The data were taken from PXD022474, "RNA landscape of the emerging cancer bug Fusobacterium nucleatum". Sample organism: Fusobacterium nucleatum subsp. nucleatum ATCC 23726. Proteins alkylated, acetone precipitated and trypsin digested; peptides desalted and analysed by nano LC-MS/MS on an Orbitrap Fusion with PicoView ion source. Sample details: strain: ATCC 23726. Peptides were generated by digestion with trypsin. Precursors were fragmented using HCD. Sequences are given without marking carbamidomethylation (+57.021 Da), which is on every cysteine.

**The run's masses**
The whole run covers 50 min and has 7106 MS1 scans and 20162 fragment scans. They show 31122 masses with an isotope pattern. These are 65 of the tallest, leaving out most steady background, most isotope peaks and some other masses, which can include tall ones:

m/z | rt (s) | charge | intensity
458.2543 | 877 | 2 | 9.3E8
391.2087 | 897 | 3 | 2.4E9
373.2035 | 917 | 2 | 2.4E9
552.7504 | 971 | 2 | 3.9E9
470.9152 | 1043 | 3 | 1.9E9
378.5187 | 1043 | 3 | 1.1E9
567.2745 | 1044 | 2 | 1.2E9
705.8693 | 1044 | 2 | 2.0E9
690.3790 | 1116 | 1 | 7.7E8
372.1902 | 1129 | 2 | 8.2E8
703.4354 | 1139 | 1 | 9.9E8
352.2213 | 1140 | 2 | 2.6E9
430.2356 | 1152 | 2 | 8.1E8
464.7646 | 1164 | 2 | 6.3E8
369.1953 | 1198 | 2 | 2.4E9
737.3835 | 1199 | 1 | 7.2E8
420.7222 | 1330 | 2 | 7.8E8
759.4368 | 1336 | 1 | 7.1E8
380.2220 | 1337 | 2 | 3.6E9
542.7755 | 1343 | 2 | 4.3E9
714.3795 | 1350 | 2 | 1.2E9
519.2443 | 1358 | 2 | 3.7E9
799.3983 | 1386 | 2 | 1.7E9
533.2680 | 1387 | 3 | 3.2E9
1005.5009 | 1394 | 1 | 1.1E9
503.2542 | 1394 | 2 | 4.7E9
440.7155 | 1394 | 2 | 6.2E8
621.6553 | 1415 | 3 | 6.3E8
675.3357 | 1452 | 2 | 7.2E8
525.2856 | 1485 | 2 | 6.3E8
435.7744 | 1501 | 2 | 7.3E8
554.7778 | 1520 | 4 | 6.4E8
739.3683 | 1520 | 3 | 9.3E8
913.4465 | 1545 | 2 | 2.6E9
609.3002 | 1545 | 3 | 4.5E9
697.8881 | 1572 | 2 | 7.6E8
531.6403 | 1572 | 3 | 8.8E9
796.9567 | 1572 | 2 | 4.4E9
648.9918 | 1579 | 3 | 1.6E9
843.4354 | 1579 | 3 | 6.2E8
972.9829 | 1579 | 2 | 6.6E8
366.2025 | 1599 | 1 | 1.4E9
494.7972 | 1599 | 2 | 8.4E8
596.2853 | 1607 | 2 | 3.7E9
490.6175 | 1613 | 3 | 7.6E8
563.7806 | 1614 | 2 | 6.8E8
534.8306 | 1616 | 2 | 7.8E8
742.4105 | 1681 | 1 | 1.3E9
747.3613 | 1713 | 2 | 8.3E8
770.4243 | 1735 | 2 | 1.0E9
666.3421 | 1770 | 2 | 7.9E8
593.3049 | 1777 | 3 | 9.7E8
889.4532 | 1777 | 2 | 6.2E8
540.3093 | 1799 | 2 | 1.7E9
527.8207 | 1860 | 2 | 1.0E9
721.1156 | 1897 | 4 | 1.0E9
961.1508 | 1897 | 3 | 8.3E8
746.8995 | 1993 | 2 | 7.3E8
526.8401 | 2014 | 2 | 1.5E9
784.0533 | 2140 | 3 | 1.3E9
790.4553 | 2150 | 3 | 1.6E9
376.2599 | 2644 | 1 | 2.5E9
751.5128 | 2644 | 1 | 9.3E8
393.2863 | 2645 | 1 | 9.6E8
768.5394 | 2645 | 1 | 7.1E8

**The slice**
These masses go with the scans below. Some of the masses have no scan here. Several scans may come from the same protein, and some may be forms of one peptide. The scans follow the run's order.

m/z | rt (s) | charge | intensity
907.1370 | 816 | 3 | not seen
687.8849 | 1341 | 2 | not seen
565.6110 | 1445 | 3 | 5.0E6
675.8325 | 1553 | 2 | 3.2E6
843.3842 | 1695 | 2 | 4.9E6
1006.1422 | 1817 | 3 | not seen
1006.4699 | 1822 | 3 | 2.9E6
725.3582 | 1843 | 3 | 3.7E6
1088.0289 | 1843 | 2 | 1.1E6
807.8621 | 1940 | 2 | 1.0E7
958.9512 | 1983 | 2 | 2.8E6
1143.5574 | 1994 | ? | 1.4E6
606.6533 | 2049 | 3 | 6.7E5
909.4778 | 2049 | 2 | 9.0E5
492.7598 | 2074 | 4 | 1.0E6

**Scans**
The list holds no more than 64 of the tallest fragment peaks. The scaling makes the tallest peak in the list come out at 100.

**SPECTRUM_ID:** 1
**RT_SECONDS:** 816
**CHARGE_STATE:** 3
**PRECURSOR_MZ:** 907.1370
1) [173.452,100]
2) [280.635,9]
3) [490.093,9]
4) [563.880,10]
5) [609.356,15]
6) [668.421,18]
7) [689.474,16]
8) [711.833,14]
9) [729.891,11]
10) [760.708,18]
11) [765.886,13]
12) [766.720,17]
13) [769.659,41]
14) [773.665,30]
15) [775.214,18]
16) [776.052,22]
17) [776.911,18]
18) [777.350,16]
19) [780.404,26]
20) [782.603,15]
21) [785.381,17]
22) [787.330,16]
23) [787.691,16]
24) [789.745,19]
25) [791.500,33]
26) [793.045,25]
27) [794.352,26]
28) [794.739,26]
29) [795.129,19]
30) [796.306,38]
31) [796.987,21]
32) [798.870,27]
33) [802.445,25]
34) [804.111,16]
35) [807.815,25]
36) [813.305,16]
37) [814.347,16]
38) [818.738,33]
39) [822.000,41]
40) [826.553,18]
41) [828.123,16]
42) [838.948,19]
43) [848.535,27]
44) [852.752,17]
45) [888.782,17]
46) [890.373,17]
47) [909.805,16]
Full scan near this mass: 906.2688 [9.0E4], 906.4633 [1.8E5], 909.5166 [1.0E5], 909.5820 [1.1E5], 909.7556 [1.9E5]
Best hit: unassigned

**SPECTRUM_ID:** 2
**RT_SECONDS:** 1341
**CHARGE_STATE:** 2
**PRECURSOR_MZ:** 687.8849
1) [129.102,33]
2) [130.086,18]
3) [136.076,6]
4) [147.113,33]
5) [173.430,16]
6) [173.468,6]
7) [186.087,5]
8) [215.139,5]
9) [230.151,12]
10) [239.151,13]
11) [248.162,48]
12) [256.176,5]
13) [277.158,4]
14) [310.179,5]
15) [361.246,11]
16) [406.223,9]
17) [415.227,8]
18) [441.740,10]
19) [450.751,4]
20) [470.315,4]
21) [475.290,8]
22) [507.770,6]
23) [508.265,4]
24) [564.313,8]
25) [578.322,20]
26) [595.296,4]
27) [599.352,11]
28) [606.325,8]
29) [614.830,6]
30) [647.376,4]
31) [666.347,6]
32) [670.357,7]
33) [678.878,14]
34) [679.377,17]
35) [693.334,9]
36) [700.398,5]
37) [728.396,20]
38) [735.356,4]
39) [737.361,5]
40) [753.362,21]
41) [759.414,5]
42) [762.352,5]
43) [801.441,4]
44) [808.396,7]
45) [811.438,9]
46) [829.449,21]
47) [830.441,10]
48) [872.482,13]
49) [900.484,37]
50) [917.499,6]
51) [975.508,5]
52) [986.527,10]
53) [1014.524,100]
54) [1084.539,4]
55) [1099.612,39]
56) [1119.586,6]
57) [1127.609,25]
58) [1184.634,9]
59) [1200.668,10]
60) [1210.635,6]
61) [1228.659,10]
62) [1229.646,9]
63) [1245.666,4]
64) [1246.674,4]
Best hit: VRLTEETANLTK
P(correct): 99%
Matched peaks: 147.113 y1 | 248.162 y2 | 361.246 y3 | 475.290 y4 | 647.376 y6 | 1119.586 y10 | 256.176 b2 | 470.315 b4 | 599.352 b5 | 728.396 b6 | 829.449 b7 | 415.227 b7 2+ | 900.484 b8 | 450.751 b8 2+ | 1014.524 b9 | 507.770 b9 2+ | 1127.609 b10 | 564.313 b10 2+ | 1228.659 b11 | 614.830 b11 2+ | 129.102 y1-H2O | 130.086 y1-NH3 | 230.151 y2-H2O | 239.151 b2-NH3 | 811.438 b7-H2O | 406.223 b7-H2O 2+ | 441.740 b8-H2O 2+ | 1210.635 b11-H2O | 606.325 b11-NH3 2+ | 700.398 a6 | 872.482 a8 | 986.527 a9 | 1099.612 a10 | 1200.668 a11 | 678.878 parent-H2O 2+ | 679.377 parent-NH3 2+ | 186.087 int. AN | 215.139 int. LT

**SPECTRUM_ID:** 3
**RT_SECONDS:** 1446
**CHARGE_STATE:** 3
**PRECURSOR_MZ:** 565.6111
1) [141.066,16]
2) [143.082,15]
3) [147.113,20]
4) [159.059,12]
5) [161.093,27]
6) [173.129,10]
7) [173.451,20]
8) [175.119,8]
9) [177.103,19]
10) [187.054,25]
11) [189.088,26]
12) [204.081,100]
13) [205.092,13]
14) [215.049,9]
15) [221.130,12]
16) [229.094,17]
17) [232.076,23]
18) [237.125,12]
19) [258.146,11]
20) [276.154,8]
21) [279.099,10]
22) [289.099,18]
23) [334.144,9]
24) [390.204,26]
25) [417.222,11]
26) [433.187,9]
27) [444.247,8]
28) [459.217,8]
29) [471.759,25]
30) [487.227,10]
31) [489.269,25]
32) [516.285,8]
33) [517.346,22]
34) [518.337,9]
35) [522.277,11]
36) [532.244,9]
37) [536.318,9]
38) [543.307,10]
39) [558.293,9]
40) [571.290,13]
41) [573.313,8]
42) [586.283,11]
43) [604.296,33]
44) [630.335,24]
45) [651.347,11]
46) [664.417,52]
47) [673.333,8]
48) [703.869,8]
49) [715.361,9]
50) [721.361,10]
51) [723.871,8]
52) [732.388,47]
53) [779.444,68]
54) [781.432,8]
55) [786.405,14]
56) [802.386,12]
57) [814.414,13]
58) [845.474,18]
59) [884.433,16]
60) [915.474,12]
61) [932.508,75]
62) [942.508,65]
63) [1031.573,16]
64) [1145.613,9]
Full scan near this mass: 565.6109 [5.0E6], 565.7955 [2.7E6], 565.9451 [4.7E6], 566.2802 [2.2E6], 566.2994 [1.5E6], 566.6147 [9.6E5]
Best hit: CAGFNNVSLKDVNEK
P(correct): 99%
Matched peaks: 147.113 y1 | 276.154 y2 | 390.204 y3 | 489.269 y4 | 604.296 y5 | 732.388 y6 | 845.474 y7 | 932.508 y8 | 1031.573 y9 | 516.285 y9 2+ | 1145.613 y10 | 573.313 y10 2+ | 630.335 y11 2+ | 703.869 y12 2+ | 232.076 b2 | 289.099 b3 | 258.146 y2-H2O | 586.283 y5-H2O | 715.361 y6-NH3 | 915.474 y8-NH3 | 723.871 y13-NH3 2+ | 204.081 a2 | 229.094 int. NN | 433.187 int. GFNN | 444.247 int. SLKD

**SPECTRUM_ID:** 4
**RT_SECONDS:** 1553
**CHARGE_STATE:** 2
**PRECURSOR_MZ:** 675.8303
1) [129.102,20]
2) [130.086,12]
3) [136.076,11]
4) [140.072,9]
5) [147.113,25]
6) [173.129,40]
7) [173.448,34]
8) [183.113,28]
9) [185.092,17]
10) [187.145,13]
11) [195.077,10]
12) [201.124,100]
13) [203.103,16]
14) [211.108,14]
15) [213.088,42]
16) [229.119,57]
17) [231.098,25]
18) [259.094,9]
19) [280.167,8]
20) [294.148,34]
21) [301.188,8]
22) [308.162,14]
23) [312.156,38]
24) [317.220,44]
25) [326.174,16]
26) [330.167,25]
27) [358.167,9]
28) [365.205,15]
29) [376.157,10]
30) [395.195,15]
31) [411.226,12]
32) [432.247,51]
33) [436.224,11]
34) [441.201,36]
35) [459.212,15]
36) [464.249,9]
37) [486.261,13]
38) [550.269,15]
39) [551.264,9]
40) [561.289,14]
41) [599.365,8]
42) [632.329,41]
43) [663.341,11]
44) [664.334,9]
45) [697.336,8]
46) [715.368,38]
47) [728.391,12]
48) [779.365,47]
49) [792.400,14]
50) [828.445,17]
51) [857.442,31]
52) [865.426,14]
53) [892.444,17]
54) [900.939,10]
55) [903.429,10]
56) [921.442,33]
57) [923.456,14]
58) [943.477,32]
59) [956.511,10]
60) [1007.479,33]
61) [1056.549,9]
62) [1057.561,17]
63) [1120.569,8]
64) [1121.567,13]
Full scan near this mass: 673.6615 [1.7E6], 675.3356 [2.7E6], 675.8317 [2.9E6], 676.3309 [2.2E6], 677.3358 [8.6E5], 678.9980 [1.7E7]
Best hit: ETIDIM[Oxidation]AEN[Deamidated]GIK
P(correct): 99%
Matched peaks: 147.113 y1 | 317.220 y3 | 432.247 y4 | 561.289 y5 | 632.329 y6 | 779.365 y7 | 892.444 y8 | 1007.479 y9 | 1120.569 y10 | 231.098 b2 | 459.212 b4 | 129.102 y1-H2O | 130.086 y1-NH3 | 715.368 y7-CH4SO | 828.445 y8-CH4SO | 943.477 y9-CH4SO | 213.088 b2-H2O | 326.174 b3-H2O | 441.201 b4-H2O | 203.103 a2 | 312.156 int. TID-H2O | 330.167 int. TID | 376.157 int. DIM[Oxidation]

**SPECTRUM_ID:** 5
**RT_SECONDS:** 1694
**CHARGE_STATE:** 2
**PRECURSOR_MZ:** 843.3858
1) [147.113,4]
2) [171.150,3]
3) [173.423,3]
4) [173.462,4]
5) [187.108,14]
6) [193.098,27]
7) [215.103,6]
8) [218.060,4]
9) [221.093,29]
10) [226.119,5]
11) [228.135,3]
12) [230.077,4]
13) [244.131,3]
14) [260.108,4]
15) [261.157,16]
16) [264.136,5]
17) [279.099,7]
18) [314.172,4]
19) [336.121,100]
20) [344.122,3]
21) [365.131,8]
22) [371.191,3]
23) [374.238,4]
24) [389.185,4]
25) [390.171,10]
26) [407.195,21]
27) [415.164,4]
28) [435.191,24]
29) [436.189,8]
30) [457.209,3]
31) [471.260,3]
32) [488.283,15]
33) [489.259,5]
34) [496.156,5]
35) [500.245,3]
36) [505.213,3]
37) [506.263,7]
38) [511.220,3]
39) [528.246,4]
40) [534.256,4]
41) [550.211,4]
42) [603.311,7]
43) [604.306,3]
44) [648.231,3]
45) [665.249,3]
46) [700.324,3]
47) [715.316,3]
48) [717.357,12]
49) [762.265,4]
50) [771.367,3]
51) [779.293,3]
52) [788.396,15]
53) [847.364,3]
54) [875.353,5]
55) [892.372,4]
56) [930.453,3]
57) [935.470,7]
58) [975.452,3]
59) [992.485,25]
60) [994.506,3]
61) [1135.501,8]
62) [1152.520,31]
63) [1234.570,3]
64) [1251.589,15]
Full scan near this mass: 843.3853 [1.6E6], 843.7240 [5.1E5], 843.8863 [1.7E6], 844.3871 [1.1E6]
Best hit: GYDVVCGFANDNINK
P(correct): 99%
Matched peaks: 147.113 y1 | 261.157 y2 | 374.238 y3 | 488.283 y4 | 603.311 y5 | 717.357 y6 | 788.396 y7 | 935.470 y8 | 992.485 y9 | 1152.520 y10 | 1251.589 y11 | 221.093 b2 | 336.121 b3 | 435.191 b4 | 534.256 b5 | 244.131 y2-NH3 | 471.260 y4-NH3 | 700.324 y6-NH3 | 771.367 y7-NH3 | 975.452 y9-NH3 | 1135.501 y10-NH3 | 1234.570 y11-NH3 | 193.098 a2 | 407.195 a4 | 506.263 a5 | 187.108 int. DV-CO | 215.103 int. DV | 218.060 int. CG | 228.135 int. NI | 230.077 int. ND | 260.108 int. VC | 279.099 int. YD | 314.172 int. DVV | 344.122 int. NDN | 365.131 int. CGF | 457.209 int. NDNI

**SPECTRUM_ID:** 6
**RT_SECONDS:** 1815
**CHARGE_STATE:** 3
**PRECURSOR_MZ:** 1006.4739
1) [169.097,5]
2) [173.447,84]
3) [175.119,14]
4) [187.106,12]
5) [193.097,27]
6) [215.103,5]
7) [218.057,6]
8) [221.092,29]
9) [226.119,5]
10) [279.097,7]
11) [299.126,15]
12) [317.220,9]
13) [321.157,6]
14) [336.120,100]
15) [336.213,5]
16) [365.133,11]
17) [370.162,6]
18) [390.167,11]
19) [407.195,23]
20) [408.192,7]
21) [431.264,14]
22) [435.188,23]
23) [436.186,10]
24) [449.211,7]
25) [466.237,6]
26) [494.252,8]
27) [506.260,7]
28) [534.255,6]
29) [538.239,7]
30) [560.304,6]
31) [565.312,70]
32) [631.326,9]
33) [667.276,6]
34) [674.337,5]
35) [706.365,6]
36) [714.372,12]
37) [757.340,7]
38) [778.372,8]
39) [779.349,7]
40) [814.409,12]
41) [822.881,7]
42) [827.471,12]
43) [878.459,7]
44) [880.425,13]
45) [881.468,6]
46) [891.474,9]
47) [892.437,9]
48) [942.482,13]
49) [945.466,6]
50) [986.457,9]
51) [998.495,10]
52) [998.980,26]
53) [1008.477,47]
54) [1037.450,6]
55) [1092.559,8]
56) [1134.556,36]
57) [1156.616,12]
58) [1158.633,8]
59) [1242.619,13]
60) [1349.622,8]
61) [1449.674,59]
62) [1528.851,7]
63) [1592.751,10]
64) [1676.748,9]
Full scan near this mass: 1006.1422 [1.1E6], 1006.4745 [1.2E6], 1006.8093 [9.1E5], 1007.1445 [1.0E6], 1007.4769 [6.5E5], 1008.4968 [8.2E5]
Best hit: GYDVVCGFANDNINKETIDIM[Oxidation]AENGIK with an M+1 precursor
P(correct): 90%
Matched peaks: 317.220 y3 | 431.264 y4 | 560.304 y5 | 778.372 y7 | 891.474 y8 | 221.092 b2 | 336.120 b3 | 435.188 b4 | 534.255 b5 | 1156.616 y11-CH4SO | 193.097 a2 | 407.195 a4 | 506.260 a5

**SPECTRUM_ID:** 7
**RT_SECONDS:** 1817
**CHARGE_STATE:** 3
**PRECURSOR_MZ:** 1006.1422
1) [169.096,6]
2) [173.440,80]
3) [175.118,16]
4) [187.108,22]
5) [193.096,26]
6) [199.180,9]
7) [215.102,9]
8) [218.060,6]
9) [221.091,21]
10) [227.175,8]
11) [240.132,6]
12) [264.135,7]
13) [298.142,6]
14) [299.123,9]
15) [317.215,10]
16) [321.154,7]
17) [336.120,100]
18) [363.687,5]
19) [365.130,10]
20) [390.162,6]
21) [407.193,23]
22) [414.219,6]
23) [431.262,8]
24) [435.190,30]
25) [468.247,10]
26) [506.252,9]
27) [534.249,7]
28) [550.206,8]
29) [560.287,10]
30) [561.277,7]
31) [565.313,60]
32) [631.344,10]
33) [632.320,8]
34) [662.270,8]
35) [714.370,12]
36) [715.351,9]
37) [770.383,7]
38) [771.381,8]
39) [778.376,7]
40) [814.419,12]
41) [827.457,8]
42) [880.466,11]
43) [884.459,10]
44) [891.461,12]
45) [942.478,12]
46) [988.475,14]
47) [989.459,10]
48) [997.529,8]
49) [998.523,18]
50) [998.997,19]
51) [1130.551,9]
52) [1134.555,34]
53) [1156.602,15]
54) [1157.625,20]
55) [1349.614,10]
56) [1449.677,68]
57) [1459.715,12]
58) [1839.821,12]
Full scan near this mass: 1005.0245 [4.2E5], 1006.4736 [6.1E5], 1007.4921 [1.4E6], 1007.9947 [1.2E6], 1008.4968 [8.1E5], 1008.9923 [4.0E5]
Compared with scan 5, this peptide measures about 1330.65 Da heavier. Shared peaks include scan 5's b2, b3, b4 and b5.
Best hit: GYDVVCGFANDNINKETIDIM[Oxidation]AENGIK
P(correct): 90%
Matched peaks: 317.215 y3 | 431.262 y4 | 631.344 y6 | 778.376 y7 | 891.461 y8 | 560.287 y10 2+ | 221.091 b2 | 336.120 b3 | 435.190 b4 | 534.249 b5 | 827.457 y8-CH4SO | 988.475 y9-H2O | 989.459 y9-NH3 | 193.096 a2 | 407.193 a4 | 365.130 int. CGF

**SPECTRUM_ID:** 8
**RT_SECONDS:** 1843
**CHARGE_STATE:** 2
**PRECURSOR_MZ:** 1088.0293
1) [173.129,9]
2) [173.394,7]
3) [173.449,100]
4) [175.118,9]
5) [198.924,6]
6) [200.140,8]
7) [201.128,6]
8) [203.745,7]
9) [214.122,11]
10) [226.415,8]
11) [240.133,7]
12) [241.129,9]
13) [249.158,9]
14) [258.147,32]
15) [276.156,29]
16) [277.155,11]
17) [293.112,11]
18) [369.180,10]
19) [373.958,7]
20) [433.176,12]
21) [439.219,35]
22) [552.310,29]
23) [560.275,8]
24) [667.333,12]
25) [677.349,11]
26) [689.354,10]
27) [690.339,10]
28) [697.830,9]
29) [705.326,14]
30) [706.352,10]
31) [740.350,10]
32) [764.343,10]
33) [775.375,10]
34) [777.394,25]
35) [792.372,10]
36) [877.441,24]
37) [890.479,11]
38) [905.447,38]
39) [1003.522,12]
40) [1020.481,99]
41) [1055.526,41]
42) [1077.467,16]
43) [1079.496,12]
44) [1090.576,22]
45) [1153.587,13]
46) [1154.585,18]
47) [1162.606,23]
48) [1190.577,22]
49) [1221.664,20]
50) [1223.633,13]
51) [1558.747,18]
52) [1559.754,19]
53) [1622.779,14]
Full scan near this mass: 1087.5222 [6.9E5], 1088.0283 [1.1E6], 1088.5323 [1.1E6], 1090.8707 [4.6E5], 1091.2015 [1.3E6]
Best hit: TREGNFSIN[Deamidated]GLM[Oxidation]GIDLYEK with an M+1 precursor
P(correct): 90%
Matched peaks: 276.156 y2 | 439.219 y3 | 552.310 y4 | 667.333 y5 | 1154.585 y10 | 705.326 b6 | 792.372 b7 | 905.447 b8 | 1020.481 b9 | 1190.577 b11 | 697.830 b13 2+ | 1622.779 b15 | 258.147 y2-H2O | 241.129 b2-NH3 | 1055.526 parent-CH4SO 2+ | 433.176 int. N[Deamidated]GLM[Oxidation]

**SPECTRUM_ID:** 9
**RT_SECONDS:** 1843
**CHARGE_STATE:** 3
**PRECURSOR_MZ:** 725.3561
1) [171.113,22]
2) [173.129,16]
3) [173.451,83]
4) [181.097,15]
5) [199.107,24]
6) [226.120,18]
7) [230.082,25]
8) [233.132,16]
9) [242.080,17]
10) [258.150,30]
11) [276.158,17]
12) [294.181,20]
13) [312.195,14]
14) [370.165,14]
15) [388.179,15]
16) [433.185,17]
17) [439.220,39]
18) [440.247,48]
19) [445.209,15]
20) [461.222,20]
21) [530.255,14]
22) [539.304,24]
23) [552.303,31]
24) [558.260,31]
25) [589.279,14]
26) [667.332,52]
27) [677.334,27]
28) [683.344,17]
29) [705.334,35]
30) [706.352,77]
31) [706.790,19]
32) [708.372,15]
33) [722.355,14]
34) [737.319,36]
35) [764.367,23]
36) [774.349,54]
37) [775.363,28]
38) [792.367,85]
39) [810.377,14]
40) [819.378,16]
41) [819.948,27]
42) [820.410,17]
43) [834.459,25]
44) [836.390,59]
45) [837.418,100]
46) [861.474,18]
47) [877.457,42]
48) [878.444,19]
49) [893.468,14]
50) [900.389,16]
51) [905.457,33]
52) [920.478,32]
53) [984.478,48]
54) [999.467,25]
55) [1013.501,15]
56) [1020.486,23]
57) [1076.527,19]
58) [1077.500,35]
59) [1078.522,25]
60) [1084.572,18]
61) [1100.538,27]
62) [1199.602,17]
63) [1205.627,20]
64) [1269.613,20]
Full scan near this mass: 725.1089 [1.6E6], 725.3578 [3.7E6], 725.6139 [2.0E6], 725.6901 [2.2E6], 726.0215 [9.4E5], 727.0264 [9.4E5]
Best hit: TREGNFSIN[Deamidated]GLM[Oxidation]GIDLYEK
P(correct): 99%
Matched peaks: 276.158 y2 | 439.220 y3 | 552.303 y4 | 667.332 y5 | 984.478 y8 | 1269.613 y11 | 558.260 b5 | 705.334 b6 | 792.367 b7 | 905.457 b8 | 1020.486 b9 | 1077.500 b10 | 258.150 y2-H2O | 820.410 y7-NH3 | 920.478 y8-CH4SO | 683.344 y12-NH3 2+ | 370.165 b3-NH3 | 774.349 b7-H2O | 388.179 b7-NH3 2+ | 530.255 b10-H2O 2+ | 677.334 a6 | 764.367 a7 | 877.457 a8

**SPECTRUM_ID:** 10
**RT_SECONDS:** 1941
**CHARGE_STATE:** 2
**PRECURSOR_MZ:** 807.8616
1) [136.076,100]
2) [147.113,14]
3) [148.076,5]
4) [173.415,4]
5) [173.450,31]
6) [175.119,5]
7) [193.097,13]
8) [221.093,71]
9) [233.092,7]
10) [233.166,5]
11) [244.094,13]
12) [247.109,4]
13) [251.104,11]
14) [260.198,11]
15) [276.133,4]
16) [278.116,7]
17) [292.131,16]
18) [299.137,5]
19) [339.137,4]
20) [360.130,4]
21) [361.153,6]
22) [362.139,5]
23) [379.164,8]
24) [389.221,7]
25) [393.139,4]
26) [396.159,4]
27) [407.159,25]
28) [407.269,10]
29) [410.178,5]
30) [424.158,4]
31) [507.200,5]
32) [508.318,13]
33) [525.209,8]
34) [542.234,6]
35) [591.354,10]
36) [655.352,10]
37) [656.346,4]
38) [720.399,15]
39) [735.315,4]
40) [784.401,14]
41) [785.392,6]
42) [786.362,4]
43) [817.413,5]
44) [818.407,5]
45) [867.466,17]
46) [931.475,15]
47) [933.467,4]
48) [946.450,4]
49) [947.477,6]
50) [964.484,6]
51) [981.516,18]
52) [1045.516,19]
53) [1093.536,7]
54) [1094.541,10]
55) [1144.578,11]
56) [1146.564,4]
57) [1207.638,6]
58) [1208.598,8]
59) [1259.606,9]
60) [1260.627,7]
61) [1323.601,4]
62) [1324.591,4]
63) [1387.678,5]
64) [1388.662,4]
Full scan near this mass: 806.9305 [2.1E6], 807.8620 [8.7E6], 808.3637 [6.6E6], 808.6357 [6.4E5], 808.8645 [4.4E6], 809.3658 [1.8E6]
Best hit: YGADYNFEM[Oxidation]TFLK
P(correct): 99%
Matched peaks: 147.113 y1 | 260.198 y2 | 407.269 y3 | 508.318 y4 | 655.352 y5 | 784.401 y6 | 931.475 y7 | 1045.516 y8 | 1208.598 y9 | 1323.601 y10 | 221.093 b2 | 292.131 b3 | 407.159 b4 | 591.354 y5-CH4SO | 720.399 y6-CH4SO | 867.466 y7-CH4SO | 981.516 y8-CH4SO | 1144.578 y9-CH4SO | 1259.606 y10-CH4SO | 193.097 a2 | 379.164 a4 | 244.094 int. GAD | 278.116 int. YN | 396.159 int. M[Oxidation]TF | 424.158 int. FEM[Oxidation] | 525.209 int. FEM[Oxidation]T | 136.076 imm Y

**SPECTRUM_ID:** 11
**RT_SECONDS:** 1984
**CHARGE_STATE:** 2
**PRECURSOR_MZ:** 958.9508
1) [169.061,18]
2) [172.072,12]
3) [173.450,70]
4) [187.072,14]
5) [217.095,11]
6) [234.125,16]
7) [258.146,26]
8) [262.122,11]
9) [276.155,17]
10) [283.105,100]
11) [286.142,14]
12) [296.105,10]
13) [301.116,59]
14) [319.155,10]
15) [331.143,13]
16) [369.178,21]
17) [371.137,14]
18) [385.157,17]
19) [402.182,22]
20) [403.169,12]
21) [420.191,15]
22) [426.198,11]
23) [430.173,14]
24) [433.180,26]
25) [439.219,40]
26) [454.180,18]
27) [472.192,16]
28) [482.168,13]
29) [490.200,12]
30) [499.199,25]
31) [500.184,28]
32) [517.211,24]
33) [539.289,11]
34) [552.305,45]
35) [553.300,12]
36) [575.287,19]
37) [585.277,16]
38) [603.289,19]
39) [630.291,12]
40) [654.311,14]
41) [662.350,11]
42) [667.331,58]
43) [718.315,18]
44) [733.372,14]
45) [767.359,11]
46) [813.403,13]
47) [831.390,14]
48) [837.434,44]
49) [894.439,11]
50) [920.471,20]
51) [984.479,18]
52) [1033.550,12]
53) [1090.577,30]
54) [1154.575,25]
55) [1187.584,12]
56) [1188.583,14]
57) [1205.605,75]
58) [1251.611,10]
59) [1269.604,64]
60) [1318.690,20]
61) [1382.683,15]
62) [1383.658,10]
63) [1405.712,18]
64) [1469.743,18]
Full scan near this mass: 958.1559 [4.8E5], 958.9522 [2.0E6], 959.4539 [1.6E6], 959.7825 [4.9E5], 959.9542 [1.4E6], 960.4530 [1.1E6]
Relative to scan 9, this peptide measures about 257.16 Da lighter. Shared peaks include scan 9's y2, y3, y4, y5, y8 and y11.
Best hit: EGNFSIN[Deamidated]GLM[Oxidation]GIDLYEK
P(correct): 99%
Matched peaks: 276.155 y2 | 439.219 y3 | 552.305 y4 | 667.331 y5 | 837.434 y7 | 984.479 y8 | 1154.575 y10 | 1269.604 y11 | 1382.683 y12 | 1469.743 y13 | 894.439 y16 2+ | 187.072 b2 | 301.116 b3 | 258.146 y2-H2O | 920.471 y8-CH4SO | 1090.577 y10-CH4SO | 1205.605 y11-CH4SO | 1251.611 y11-H2O | 1318.690 y12-CH4SO | 169.061 b2-H2O | 283.105 b3-H2O | 430.173 b4-H2O | 517.211 b5-H2O | 630.291 b6-H2O | 172.072 int. GN | 286.142 int. IN[Deamidated]G | 433.180 int. N[Deamidated]GLM[Oxidation]

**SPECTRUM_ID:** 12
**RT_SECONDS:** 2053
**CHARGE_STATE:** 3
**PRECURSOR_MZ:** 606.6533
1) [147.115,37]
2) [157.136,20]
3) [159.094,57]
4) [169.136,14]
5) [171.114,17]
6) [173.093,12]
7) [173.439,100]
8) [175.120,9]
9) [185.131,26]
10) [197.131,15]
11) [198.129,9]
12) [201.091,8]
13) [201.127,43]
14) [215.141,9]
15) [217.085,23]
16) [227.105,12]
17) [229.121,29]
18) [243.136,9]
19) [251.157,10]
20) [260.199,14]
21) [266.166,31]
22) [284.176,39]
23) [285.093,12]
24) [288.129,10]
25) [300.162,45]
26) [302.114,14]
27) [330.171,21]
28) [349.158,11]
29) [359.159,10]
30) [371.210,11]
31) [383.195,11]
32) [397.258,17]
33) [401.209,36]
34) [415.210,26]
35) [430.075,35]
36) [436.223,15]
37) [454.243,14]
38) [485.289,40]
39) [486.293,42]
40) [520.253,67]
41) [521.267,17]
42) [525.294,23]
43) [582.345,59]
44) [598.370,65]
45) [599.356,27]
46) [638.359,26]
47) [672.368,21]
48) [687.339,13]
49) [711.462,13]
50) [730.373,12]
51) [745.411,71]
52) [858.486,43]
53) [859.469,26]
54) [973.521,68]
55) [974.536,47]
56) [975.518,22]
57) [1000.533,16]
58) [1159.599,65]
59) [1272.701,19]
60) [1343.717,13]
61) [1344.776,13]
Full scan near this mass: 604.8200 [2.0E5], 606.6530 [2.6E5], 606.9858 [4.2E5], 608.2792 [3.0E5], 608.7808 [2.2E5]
Best hit: AATDIALWDLYGQLHK with an M+3 precursor
P(correct): 90%
Matched peaks: 147.115 y1 | 284.176 y2 | 397.258 y3 | 582.345 y5 | 745.411 y6 | 858.486 y7 | 973.521 y8 | 1159.599 y9 | 1272.701 y10 | 1343.717 y11 | 672.368 y11 2+ | 359.159 b4 | 266.166 y2-H2O | 454.243 b5-H2O | 638.359 b7-H2O | 330.171 int. TDI | 371.210 int. ALW | 401.209 int. ATDI | 159.094 imm W

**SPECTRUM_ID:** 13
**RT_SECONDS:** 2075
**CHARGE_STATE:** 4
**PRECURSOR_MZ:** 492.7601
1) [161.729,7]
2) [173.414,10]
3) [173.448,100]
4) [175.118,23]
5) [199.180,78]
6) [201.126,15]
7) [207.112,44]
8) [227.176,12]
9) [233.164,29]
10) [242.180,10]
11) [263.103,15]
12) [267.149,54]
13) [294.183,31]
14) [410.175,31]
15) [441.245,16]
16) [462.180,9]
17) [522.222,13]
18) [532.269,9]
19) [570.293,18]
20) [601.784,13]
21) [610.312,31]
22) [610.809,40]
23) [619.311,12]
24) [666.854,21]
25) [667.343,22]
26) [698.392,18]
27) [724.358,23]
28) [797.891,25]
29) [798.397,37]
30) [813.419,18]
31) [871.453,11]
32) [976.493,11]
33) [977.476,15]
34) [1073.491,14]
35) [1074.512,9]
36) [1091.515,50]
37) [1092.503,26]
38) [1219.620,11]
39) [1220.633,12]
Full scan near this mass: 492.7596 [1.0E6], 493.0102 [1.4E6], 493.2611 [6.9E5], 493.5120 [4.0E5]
Best hit: IIFFDIKDYDKEFFK
P(correct): 99%
Matched peaks: 294.183 y2 | 441.245 y3 | 570.293 y4 | 698.392 y5 | 813.419 y6 | 976.493 y7 | 1091.515 y8 | 1219.620 y9 | 610.312 y9 2+ | 666.854 y10 2+ | 724.358 y11 2+ | 797.891 y12 2+ | 532.269 y12 3+ | 227.176 b2 | 1073.491 y8-H2O | 601.784 y9-NH3 2+ | 199.180 a2 | 263.103 int. FD | 410.175 int. FFD | 522.222 int. KDYD | 610.809 y9 2+ M+1 | 798.397 y12 2+ M+1 | 1220.633 y9 M+1

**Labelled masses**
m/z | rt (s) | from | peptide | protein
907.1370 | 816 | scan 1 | unlabelled | -
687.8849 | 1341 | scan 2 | VRLTEETANLTK | pdxB
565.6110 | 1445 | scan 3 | CAGFNNVSLKDVNEK | pdxB
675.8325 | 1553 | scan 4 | ETIDIM[Oxidation]AEN[Deamidated]GIK | pdxB
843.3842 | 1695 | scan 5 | GYDVVCGFANDNINK | pdxB
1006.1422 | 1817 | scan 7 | GYDVVCGFANDNINKETIDIM[Oxidation]AENGIK | pdxB
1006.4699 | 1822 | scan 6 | GYDVVCGFANDNINKETIDIM[Oxidation]AENGIK with an M+1 precursor | pdxB
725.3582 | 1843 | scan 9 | TREGNFSIN[Deamidated]GLM[Oxidation]GIDLYEK | pdxB
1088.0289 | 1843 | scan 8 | TREGNFSIN[Deamidated]GLM[Oxidation]GIDLYEK with an M+1 precursor | pdxB
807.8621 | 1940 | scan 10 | YGADYNFEM[Oxidation]TFLK | pdxB
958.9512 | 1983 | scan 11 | EGNFSIN[Deamidated]GLM[Oxidation]GIDLYEK | pdxB
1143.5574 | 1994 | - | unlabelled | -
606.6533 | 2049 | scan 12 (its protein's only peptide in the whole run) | AATDIALWDLYGQLHK with an M+3 precursor | catB (rests on one peptide)
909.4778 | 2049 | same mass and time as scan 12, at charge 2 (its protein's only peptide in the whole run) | AATDIALWDLYGQLHK with an M+3 precursor | catB (rests on one peptide)
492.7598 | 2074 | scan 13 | IIFFDIKDYDKEFFK | pdxB

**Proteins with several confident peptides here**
- Scans 2, 3, 4, 5, 6, 7, 8, 9, 10, 11 and 13: 9 peptides of 4-phosphoerythronate dehydrogenase (pdxB, D5REA7). These scans cover residues 6-20, 22-73, 79-93 and 129-147 of its 335 residues.